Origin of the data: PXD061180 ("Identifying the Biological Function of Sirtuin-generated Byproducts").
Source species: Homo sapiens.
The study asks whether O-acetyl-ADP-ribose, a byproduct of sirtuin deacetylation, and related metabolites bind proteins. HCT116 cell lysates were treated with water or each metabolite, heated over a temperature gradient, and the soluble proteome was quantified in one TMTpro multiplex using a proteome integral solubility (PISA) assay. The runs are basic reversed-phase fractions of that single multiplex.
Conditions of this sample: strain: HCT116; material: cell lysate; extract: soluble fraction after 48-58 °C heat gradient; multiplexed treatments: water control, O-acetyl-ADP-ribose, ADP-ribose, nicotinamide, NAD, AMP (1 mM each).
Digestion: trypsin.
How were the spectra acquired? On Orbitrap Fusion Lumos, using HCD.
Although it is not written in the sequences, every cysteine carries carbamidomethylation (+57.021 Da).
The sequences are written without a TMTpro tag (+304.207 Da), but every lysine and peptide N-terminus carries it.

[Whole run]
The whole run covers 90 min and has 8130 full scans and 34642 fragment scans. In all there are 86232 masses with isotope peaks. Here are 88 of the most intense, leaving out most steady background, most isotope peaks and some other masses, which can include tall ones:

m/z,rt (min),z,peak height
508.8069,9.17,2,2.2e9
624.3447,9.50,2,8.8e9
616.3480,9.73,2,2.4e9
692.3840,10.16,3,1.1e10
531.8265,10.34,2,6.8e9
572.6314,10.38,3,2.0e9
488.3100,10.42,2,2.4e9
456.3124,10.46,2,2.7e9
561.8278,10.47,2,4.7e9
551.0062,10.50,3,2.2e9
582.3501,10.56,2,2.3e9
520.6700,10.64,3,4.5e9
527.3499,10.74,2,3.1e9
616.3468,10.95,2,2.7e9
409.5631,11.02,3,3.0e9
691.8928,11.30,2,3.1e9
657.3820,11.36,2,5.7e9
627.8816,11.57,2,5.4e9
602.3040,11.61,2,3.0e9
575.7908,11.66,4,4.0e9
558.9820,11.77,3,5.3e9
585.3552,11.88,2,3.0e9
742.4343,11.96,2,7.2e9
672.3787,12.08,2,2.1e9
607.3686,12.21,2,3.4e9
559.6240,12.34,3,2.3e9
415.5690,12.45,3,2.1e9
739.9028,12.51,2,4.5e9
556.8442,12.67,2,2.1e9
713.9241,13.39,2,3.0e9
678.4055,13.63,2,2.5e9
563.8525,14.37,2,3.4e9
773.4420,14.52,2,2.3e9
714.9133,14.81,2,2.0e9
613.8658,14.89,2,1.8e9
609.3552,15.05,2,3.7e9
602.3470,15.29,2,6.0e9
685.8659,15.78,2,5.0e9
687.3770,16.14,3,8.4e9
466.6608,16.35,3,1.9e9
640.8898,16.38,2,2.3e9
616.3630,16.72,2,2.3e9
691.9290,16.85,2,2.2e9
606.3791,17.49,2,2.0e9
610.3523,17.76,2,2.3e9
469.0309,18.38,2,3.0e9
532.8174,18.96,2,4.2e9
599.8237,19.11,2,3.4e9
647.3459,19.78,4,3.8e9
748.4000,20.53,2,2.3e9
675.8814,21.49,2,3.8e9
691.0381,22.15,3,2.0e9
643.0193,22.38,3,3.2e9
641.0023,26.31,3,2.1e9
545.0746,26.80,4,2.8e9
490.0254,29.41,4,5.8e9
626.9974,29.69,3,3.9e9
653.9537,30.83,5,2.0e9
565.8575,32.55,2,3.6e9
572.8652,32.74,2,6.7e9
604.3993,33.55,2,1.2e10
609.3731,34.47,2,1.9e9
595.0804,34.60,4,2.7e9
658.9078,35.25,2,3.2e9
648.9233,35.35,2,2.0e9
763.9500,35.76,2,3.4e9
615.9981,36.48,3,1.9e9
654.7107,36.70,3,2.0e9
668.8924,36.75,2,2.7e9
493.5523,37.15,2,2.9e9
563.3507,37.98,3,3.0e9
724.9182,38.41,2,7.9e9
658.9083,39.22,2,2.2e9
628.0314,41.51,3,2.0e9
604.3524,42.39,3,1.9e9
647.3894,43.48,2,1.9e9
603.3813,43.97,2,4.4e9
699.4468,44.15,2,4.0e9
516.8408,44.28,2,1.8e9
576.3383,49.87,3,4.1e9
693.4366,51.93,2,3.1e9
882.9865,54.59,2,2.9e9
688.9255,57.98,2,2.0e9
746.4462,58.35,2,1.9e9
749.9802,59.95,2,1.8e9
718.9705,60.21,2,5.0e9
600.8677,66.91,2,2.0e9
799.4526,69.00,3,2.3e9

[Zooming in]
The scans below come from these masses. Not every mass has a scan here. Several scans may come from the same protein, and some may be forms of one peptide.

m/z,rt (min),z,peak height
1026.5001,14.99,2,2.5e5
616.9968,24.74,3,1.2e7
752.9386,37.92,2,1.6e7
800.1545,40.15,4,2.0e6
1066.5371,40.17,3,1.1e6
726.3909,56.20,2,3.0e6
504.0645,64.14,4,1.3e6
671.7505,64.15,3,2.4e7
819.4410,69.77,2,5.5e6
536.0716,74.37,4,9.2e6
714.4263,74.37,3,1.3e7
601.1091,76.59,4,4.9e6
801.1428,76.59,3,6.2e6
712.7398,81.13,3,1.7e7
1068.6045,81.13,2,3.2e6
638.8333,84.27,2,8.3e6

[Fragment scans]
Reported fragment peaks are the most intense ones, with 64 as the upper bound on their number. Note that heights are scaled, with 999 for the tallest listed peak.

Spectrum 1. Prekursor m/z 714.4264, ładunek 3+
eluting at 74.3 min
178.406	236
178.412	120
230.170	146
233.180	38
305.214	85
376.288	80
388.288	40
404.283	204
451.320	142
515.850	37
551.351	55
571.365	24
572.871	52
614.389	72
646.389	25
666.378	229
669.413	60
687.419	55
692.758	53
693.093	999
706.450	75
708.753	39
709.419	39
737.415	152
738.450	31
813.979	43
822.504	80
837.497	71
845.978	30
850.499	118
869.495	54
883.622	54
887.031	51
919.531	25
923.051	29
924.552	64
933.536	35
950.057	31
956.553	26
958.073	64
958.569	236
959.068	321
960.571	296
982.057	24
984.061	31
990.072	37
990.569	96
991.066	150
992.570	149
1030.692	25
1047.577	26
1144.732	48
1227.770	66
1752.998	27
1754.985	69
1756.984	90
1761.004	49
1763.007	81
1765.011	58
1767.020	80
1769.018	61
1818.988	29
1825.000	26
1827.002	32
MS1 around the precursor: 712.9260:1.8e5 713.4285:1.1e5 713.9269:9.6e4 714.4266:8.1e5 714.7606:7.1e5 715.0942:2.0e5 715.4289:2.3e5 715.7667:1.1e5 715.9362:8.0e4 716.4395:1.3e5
Interpreted peaks: precursor-CH4SO(3+) = 693.093 | b3 = 666.378 | b1 = 404.283 | b4 = 737.415 | y1 = 451.320 | b5 = 850.499 | cleaved tag = 305.214 | a1 = 376.288 | a5 = 822.504 | y7-CH4SO(2+) = 706.450 | y5-CH4SO(2+) = 614.389 | y9-CH4SO(2+) = 837.497 | y5-CH4SO = 1227.770 | b2 = 551.351 | y9(2+) = 869.495 | y2 = 883.622 | y4(2+) = 572.871 | y4 = 1144.732 | precursor-NH3(3+) = 708.753 | a4 = 709.419 | y3(2+) = 515.850 | b6-CH4SO = 933.536 | y7(2+) = 738.450 | b9(2+) = 845.978 | b7-CH4SO = 1047.577 | y3 = 1030.692 | y5(2+) = 646.389
Likeliest peptide: VFDAIM[Oxidation]NFKK [0.99]
Protein: Elongation factor 2 (EEF2, P13639)

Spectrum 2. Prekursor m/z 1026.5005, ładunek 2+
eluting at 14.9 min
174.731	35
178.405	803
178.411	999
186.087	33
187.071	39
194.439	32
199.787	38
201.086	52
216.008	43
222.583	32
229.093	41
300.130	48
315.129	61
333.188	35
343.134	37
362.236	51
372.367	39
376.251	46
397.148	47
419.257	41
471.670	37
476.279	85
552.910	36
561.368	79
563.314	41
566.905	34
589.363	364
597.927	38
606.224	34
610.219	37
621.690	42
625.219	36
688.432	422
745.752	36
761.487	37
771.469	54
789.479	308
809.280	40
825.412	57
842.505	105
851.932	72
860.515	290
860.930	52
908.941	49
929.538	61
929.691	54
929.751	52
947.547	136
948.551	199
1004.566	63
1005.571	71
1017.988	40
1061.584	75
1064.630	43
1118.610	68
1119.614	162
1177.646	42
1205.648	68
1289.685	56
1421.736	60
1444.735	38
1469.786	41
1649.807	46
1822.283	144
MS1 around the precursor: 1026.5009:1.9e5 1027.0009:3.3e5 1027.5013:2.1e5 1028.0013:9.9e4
Interpreted peaks: b5 = 688.432 | b4 = 589.363 | b6 = 789.479 | b7 = 860.515 | b8 = 947.547 | b7-H2O = 842.505 | b3 = 476.279 | a4 = 561.368 | b10 = 1061.584 | b9 isotope = 1005.571 | b11 = 1118.610 | b12 = 1205.648 | b9 = 1004.566 | b8-H2O = 929.538 | y4-H2O = 315.129 | b6-H2O = 771.469 | y2-H2O = 201.086 | b1 = 362.236 | int. NNA = 300.130 | a12 = 1177.646 | b2 = 419.257 | precursor-NH3(2+) = 1017.988 | a6 = 761.487 | int. NNN = 343.134 | int. AGG = 186.087
Likeliest peptide: GGGLVTASGGGSTNNNAGGEA [0.99]
Protein: Zinc finger and BTB domain-containing protein 10 (ZBTB10, Q96DT7)

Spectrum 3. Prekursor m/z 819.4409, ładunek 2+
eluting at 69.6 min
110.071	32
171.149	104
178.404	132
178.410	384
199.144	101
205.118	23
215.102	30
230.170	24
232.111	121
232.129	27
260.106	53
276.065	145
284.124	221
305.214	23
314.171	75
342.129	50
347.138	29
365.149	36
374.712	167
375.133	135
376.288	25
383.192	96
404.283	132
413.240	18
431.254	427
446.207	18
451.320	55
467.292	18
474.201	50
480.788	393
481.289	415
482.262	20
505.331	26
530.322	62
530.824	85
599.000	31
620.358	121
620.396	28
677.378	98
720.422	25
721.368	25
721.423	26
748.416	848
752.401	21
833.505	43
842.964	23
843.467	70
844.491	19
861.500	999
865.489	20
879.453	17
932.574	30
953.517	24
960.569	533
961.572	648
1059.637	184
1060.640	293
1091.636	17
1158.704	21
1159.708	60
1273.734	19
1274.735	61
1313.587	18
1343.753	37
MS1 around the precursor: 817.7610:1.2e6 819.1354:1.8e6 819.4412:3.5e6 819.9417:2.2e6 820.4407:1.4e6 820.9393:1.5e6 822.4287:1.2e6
Interpreted peaks: b6 = 861.500 | b5 = 748.416 | b7 isotope = 961.572 | b7 = 960.569 | b8 = 1059.637 | int. VDC = 375.133 | b1 = 404.283 | b3 = 620.358 | b4 = 677.378 | int. VVD = 314.171 | int. VVDC = 474.201 | a6 = 833.505 | y3 = 365.149 | a7 = 932.574 | y3-H2O = 347.138 | b2 = 505.331 | a1 = 376.288 | a5 = 720.422 | cleaved tag = 305.214 | y2 = 205.118 | b9 = 1158.704 | b10 = 1273.734 | int. VVVD = 413.240
Likeliest peptide: VTDGALVVVDCVS [0.99]
Protein: Elongation factor 2 (EEF2, P13639)

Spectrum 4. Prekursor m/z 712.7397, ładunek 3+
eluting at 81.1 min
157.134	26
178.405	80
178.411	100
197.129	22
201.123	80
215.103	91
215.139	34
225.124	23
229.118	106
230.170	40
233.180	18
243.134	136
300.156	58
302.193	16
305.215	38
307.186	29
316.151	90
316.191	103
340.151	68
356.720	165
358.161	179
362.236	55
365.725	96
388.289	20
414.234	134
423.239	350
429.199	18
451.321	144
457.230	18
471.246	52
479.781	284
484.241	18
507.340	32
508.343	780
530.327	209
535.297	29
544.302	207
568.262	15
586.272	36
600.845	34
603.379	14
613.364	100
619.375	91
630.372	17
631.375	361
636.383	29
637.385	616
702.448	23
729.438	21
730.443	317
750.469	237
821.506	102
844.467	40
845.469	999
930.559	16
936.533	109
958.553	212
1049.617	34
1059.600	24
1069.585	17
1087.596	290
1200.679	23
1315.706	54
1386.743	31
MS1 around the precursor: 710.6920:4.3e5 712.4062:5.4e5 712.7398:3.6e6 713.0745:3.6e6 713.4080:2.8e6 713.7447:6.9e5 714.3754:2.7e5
Interpreted peaks: b6 = 845.469 | y2 = 508.343 | y3 = 637.385 | b4 = 631.375 | b5 = 730.443 | b8 = 1087.596 | y4 = 750.469 | b7 = 958.553 | b3 = 530.327 | int. DLE = 358.161 | y1 = 451.321 | int. LE = 243.134 | y6 = 936.533 | int. DL = 229.118 | y5 = 821.506 | b4-H2O = 613.364 | int. VD = 215.103 | y3-H2O = 619.375 | int. TVD = 316.151 | int. TV = 201.123 | int. DLE-H2O = 340.151 | int. LDA = 300.156 | b1 = 362.236 | b10 = 1315.706 | int. DLEL = 471.246 | cleaved tag = 305.215 | y7 = 1049.617 | int. LE-CO = 215.139 | b11 = 1386.743 | a8 = 1059.600 | int. LE-H2O = 225.124 | b9 = 1200.679 | a5 = 702.448 | int. VDLE = 457.230 | int. ELDA = 429.199 | int. PATVD = 484.241 | b8-H2O = 1069.585 | a7 = 930.559 | a4 = 603.379
Likeliest peptide: GPATVDLELDALEGK [0.99]
Protein: Zinc finger and BTB domain-containing protein 10 (ZBTB10, Q96DT7)

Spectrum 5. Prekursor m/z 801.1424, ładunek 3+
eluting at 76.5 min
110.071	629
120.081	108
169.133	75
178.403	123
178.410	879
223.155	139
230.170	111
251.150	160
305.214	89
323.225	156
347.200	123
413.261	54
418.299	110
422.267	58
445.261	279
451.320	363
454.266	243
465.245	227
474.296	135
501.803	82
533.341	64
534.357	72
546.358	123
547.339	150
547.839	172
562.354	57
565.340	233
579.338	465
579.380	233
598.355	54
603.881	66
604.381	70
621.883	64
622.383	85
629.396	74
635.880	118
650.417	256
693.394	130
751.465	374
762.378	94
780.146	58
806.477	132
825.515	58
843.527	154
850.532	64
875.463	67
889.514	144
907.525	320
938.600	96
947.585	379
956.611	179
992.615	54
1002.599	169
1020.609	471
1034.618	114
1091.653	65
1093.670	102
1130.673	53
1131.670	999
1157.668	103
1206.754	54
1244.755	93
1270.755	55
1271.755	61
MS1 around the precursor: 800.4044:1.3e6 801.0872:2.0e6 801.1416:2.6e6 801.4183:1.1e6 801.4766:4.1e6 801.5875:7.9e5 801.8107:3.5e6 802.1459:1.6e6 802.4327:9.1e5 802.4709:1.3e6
Interpreted peaks: y8 = 1131.670 | imm(H) = 110.071 | b6 = 1020.609 | b7(2+) = 579.338 | y6 = 947.585 | y4 = 751.465 | y1 = 451.320 | b5 = 907.525 | y3 = 650.417 | y2 = 579.380 | b6-CH4SO = 956.611 | b6-H2O = 1002.599 | int. IH = 251.150 | b5-CH4SO = 843.527 | b5-H2O = 889.514 | int. IH-CO = 223.155 | y6(2+) = 474.296 | b4 = 806.477 | b3 = 693.394 | b2 = 546.358 | b8(2+) = 635.880 | y7 = 1034.618 | b1 = 418.299 | b7 = 1157.668 | b7-CH4SO = 1093.670 | y9 = 1244.755 | cleaved tag = 305.214 | b3-CH4SO = 629.396 | y5 = 850.532 | b8 isotope = 1271.755 | y2-NH3 = 562.354 | b8 = 1270.755 | b8-CH4SO = 1206.754 | a6 = 992.615
Likeliest peptide: LQM[Oxidation]ITIHLPSPVTAQK [0.99]
Protein: Elongation factor 2 (EEF2, P13639)

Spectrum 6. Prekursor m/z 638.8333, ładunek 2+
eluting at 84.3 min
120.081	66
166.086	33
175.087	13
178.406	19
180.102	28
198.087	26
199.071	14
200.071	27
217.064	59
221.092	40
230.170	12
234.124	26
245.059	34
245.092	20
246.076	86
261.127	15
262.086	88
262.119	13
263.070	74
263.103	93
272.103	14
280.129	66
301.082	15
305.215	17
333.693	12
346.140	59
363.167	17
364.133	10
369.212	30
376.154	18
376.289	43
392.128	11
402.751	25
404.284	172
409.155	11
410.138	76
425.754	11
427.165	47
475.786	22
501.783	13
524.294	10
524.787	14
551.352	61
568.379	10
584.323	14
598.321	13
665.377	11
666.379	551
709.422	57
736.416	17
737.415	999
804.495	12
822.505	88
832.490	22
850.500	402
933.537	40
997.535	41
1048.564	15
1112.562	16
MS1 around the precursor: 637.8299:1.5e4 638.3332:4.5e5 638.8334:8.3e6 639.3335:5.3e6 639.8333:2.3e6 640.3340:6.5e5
Relative to scan 1, the neutral mass is about 864.61 Da lighter. The peaks in common include that scan's b1, b2, b3, b4 and b5. Moved by the same mass: scan 1's y3 to 166.086 (y1 here), y4 to 280.129 (y2 here).
Interpreted peaks: b4 = 737.415 | b3 = 666.379 | b5 = 850.500 | b1 = 404.284 | y2-NH3 = 263.103 | a5 = 822.505 | int. M[Oxidation]N = 262.086 | y3-NH3 = 410.138 | y2 = 280.129 | imm(F) = 120.081 | b2 = 551.352 | a4 = 709.422 | y3 = 427.165 | a1 = 376.289 | b6 = 997.535 | b6-CH4SO = 933.537 | y1 = 166.086 | b5-H2O = 832.490 | cleaved tag = 305.215 | y3-CH4SO = 363.167 | int. IM[Oxidation] = 261.127 | y2-H2O = 262.119 | y3-H2O = 409.155
Likeliest peptide: VFDAIM[Oxidation]NF [0.99]
Protein: Elongation factor 2 (EEF2, P13639)

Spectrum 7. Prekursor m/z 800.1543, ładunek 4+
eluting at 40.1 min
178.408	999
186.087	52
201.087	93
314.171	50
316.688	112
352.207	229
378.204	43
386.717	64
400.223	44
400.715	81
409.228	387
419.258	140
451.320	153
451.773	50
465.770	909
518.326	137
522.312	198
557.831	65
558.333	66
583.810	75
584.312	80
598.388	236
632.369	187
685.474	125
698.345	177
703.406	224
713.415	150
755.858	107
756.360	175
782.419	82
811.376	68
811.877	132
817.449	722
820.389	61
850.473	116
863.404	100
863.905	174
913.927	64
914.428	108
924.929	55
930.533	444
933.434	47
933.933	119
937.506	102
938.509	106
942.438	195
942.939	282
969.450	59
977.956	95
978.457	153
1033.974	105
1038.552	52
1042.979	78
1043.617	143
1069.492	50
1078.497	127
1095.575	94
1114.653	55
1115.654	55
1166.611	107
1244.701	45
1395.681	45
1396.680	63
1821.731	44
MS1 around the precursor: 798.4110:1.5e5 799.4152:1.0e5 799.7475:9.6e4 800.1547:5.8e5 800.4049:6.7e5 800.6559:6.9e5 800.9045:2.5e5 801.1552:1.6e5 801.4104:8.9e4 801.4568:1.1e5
Interpreted peaks: b5 = 817.449 | b6 = 930.533 | y16(2+) isotope = 942.939 | y2 = 598.388 | b4 = 703.406 | y16(2+) = 942.438 | b3 = 632.369 | y11(2+) = 698.345 | y12(2+) isotope = 756.360 | y14(2+) isotope = 863.905 | y1 = 451.320 | y17(2+) isotope = 978.457 | y3 = 713.415 | b7 = 1043.617 | b1 = 419.258 | b2 = 518.326 | y13-NH3(2+) isotope = 811.877 | y16-NH3(2+) = 933.933 | y4 = 850.473 | y15(2+) isotope = 914.428 | y12(2+) = 755.858 | y8 = 1166.611 | y5 isotope = 938.509 | y18-NH3(2+) = 1033.974 | y5 = 937.506 | y14(2+) = 863.404 | y17(2+) = 977.956 | y7 = 1095.575 | int. AE = 201.087 | y8(2+) isotope = 584.312 | y8(2+) = 583.810 | y13-NH3(2+) = 811.376 | y15(2+) = 913.927 | y11 isotope = 1396.680 | y17-NH3(2+) = 969.450 | b8 isotope = 1115.654 | b8 = 1114.653 | int. NA = 186.087 | y6 = 1038.552 | y19-NH3(2+) = 1069.492 | int. LAE = 314.171 | y16-H2O(2+) = 933.434 | y11 = 1395.681
Likeliest peptide: NVNANLLAEAGTSQDGGDAGTSHDFK [0.99]
Protein: Zinc finger and BTB domain-containing protein 10 (ZBTB10, Q96DT7)

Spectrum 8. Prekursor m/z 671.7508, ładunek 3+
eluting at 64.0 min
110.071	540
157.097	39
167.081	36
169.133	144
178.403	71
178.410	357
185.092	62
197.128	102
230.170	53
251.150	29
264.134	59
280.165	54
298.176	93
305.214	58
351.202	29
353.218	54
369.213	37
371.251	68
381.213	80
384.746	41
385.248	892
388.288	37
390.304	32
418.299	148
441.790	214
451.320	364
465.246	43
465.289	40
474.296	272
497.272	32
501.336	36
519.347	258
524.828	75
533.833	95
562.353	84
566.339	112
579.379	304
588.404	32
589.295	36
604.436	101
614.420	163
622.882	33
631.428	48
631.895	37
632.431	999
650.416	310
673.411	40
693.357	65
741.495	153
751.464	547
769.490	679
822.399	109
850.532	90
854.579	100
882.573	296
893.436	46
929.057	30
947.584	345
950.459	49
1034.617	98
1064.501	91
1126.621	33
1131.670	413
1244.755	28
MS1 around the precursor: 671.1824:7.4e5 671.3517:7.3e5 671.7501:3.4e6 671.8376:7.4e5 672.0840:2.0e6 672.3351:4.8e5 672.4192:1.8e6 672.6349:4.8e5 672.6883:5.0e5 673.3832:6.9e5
Compared with scan 5, the neutral mass is about 388.17 Da lighter. Shared peaks include scan 5's y3, y4, y5, y6, y6(2+), y7, y8 and y9. Shifted by that mass, divided by the ion's charge: that scan's b5 to 519.347 (b2 here), b6 to 632.431 (b3 here), b7 to 769.490 (b4 here), b7(2+) to 385.248 (b4(2+) here), b8 to 882.573 (b5 here).
Interpreted peaks: b3 = 632.431 | b4(2+) = 385.248 | b4 = 769.490 | y4 = 751.464 | imm(H) = 110.071 | y8 = 1131.670 | y1 = 451.320 | y6 = 947.584 | y3 = 650.416 | y2 = 579.379 | b5 = 882.573 | y6(2+) = 474.296 | b2 = 519.347 | b5(2+) = 441.790 | b3-H2O = 614.420 | a4 = 741.495 | b1 = 418.299 | int. PV-CO = 169.133 | y8(2+) = 566.339 | int. PV = 197.128 | a3 = 604.436 | a5 = 854.579 | y7 = 1034.617 | b7(2+) = 533.833 | int. LPS = 298.176 | y5 = 850.532 | y2-NH3 = 562.353 | int. PSPV = 381.213 | b7-H2O(2+) = 524.828 | int. PS = 185.092 | cleaved tag = 305.214 | int. LPS-H2O = 280.165 | y6-H2O(2+) = 465.289 | b10-H2O(2+) = 673.411 | int. PS-CO = 157.097 | int. PVTA = 369.213 | b9(2+) = 631.895 | int. PS-H2O = 167.081 | b2-H2O = 501.336 | y9(2+) = 622.882 | int. PVTAQ = 497.272 | a1 = 390.304 | int. IH = 251.150 | y9 = 1244.755
Likeliest peptide: ITIHLPSPVTAQK [0.99]
Protein: Elongation factor 2 (EEF2, P13639)

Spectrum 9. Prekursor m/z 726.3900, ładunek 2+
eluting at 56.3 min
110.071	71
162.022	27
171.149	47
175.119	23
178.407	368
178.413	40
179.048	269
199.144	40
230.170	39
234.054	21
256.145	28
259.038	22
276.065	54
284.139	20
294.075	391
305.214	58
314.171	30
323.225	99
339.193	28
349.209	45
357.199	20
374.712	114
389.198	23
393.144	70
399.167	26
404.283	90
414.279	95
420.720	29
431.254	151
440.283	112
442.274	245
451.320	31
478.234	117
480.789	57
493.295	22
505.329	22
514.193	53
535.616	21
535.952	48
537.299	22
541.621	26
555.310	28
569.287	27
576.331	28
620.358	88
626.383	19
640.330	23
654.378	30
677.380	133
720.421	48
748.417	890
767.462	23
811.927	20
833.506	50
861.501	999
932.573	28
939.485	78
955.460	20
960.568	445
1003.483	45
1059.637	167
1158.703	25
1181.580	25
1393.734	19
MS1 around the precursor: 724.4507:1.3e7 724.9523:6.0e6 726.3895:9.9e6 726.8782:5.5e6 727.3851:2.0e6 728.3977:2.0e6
Against scan 3, this peptide measures about 186.10 Da lighter. Recurring here: scan 3's b2, b3, b4, b5, b6, b7, b8 and b9. Shifted by that mass: that scan's y3 to 179.048 (y1 here).
Interpreted peaks: b6 = 861.501 | b5 = 748.417 | b7 = 960.568 | y2 = 294.075 | y1 = 179.048 | b8 = 1059.637 | b4 = 677.380 | b1 = 404.283 | b3 = 620.358 | y3 = 393.144 | cleaved tag = 305.214 | y2-H2O = 276.065 | a6 = 833.506 | a5 = 720.421 | int. VV-CO = 171.149 | int. VV = 199.144 | int. VVD = 314.171 | a7 = 932.573 | b9 = 1158.703 | b2 = 505.329
Likeliest peptide: VTDGALVVVDC [0.99]
Protein: Elongation factor 2 (EEF2, P13639)

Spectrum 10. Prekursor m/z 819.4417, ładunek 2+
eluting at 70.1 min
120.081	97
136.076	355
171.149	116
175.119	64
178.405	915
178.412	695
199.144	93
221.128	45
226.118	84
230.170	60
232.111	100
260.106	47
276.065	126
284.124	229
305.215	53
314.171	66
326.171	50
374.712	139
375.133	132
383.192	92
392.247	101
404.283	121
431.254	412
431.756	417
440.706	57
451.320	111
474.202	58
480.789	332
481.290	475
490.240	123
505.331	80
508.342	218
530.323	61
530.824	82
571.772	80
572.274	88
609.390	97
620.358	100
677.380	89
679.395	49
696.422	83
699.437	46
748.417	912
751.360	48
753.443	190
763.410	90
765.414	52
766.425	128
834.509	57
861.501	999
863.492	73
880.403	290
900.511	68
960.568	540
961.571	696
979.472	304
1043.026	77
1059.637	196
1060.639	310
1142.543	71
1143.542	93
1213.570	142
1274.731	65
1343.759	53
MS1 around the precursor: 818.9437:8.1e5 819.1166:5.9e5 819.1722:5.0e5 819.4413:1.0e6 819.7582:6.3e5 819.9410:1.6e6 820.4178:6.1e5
The same precursor as scan 3 and at about the same time. Shared peaks include that scan's b1, b2, b3, b4, b5, b6, b7 and b8.
Interpreted peaks: b6 = 861.501 | b5 = 748.417 | b7 = 960.568 | b8 = 1059.637 | int. VDC = 375.133 | b1 = 404.283 | b3 = 620.358 | b4 = 677.380 | b2 = 505.331 | int. VVD = 314.171 | int. VVDC = 474.202 | cleaved tag = 305.215
Likeliest peptide: VTDGALVVVDCVS [0.99]
Protein: Elongation factor 2 (EEF2, P13639)

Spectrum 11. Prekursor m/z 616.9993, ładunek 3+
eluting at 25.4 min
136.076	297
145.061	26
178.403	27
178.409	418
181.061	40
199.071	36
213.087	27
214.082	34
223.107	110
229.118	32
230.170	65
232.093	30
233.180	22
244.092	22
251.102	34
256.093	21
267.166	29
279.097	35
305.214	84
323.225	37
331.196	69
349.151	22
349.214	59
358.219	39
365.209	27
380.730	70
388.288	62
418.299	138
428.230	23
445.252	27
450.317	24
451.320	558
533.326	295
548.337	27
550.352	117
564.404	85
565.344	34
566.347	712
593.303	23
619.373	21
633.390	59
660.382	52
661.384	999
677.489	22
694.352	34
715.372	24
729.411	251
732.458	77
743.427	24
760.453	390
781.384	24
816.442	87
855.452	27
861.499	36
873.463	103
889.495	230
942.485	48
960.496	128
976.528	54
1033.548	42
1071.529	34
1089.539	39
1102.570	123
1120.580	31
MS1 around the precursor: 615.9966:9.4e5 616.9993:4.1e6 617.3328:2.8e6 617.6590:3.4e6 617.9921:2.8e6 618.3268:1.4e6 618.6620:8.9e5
Interpreted peaks: b3 = 661.384 | y2 = 566.347 | y1 = 451.320 | b4 = 760.453 | imm(Y) = 136.076 | b2 = 533.326 | y3 = 729.411 | b5 = 889.495 | b1 = 418.299 | y6 = 960.496 | b8-H2O = 1102.570 | int. SY-CO = 223.107 | y5 = 873.463 | y4 = 816.442 | cleaved tag = 305.214 | a4 = 732.458 | a3 = 633.390 | b6 = 976.528 | y6-H2O = 942.485 | b7 = 1033.548 | y7 = 1089.539 | a5 = 861.499 | int. YD = 279.097 | int. SY = 251.102 | int. SGS-H2O = 214.082 | y7-H2O = 1071.529 | int. VE = 229.118 | b8 = 1120.580 | int. SGS = 232.093 | y5-H2O = 855.452 | y2-H2O = 548.337 | y3(2+) = 365.209 | int. SG = 145.061 | b4-NH3 = 743.427 | y5-H2O(2+) = 428.230 | int. DQ = 244.092
Likeliest peptide: LDQVESGSYDK [0.99]
Protein: Coiled-coil domain-containing protein 186 (CCDC186, Q7Z3E2)

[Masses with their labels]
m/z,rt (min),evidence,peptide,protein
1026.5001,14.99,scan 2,GGGLVTASGGGSTNNNAGGEA,ZBTB10
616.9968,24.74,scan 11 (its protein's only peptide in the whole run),LDQVESGSYDK,CCDC186 (rests on one peptide)
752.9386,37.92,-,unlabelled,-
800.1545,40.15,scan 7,NVNANLLAEAGTSQDGGDAGTSHDFK,ZBTB10
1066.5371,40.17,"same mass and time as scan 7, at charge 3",NVNANLLAEAGTSQDGGDAGTSHDFK,ZBTB10
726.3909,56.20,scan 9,VTDGALVVVDC,EEF2
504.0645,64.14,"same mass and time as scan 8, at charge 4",ITIHLPSPVTAQK,EEF2
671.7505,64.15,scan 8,ITIHLPSPVTAQK,EEF2
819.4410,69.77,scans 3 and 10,VTDGALVVVDCVS,EEF2
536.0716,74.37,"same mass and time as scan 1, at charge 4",VFDAIM[Oxidation]NFKK,EEF2
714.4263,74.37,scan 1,VFDAIM[Oxidation]NFKK,EEF2
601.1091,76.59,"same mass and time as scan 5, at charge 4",LQM[Oxidation]ITIHLPSPVTAQK,EEF2
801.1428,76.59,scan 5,LQM[Oxidation]ITIHLPSPVTAQK,EEF2
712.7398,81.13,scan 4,GPATVDLELDALEGK,ZBTB10
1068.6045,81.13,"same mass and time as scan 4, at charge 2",GPATVDLELDALEGK,ZBTB10
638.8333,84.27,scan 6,VFDAIM[Oxidation]NF,EEF2

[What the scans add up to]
- Scans 1, 3, 5, 6, 8, 9 and 10: 6 peptides of Elongation factor 2 (EEF2, P13639). These scans cover residues 121-133, 300-309 and 351-366 of its 858 residues.
- Scans 2, 4 and 7: 3 peptides of Zinc finger and BTB domain-containing protein 10 (ZBTB10, Q96DT7). These scans cover residues 15-35, 157-171 and 635-660 of its 871 residues.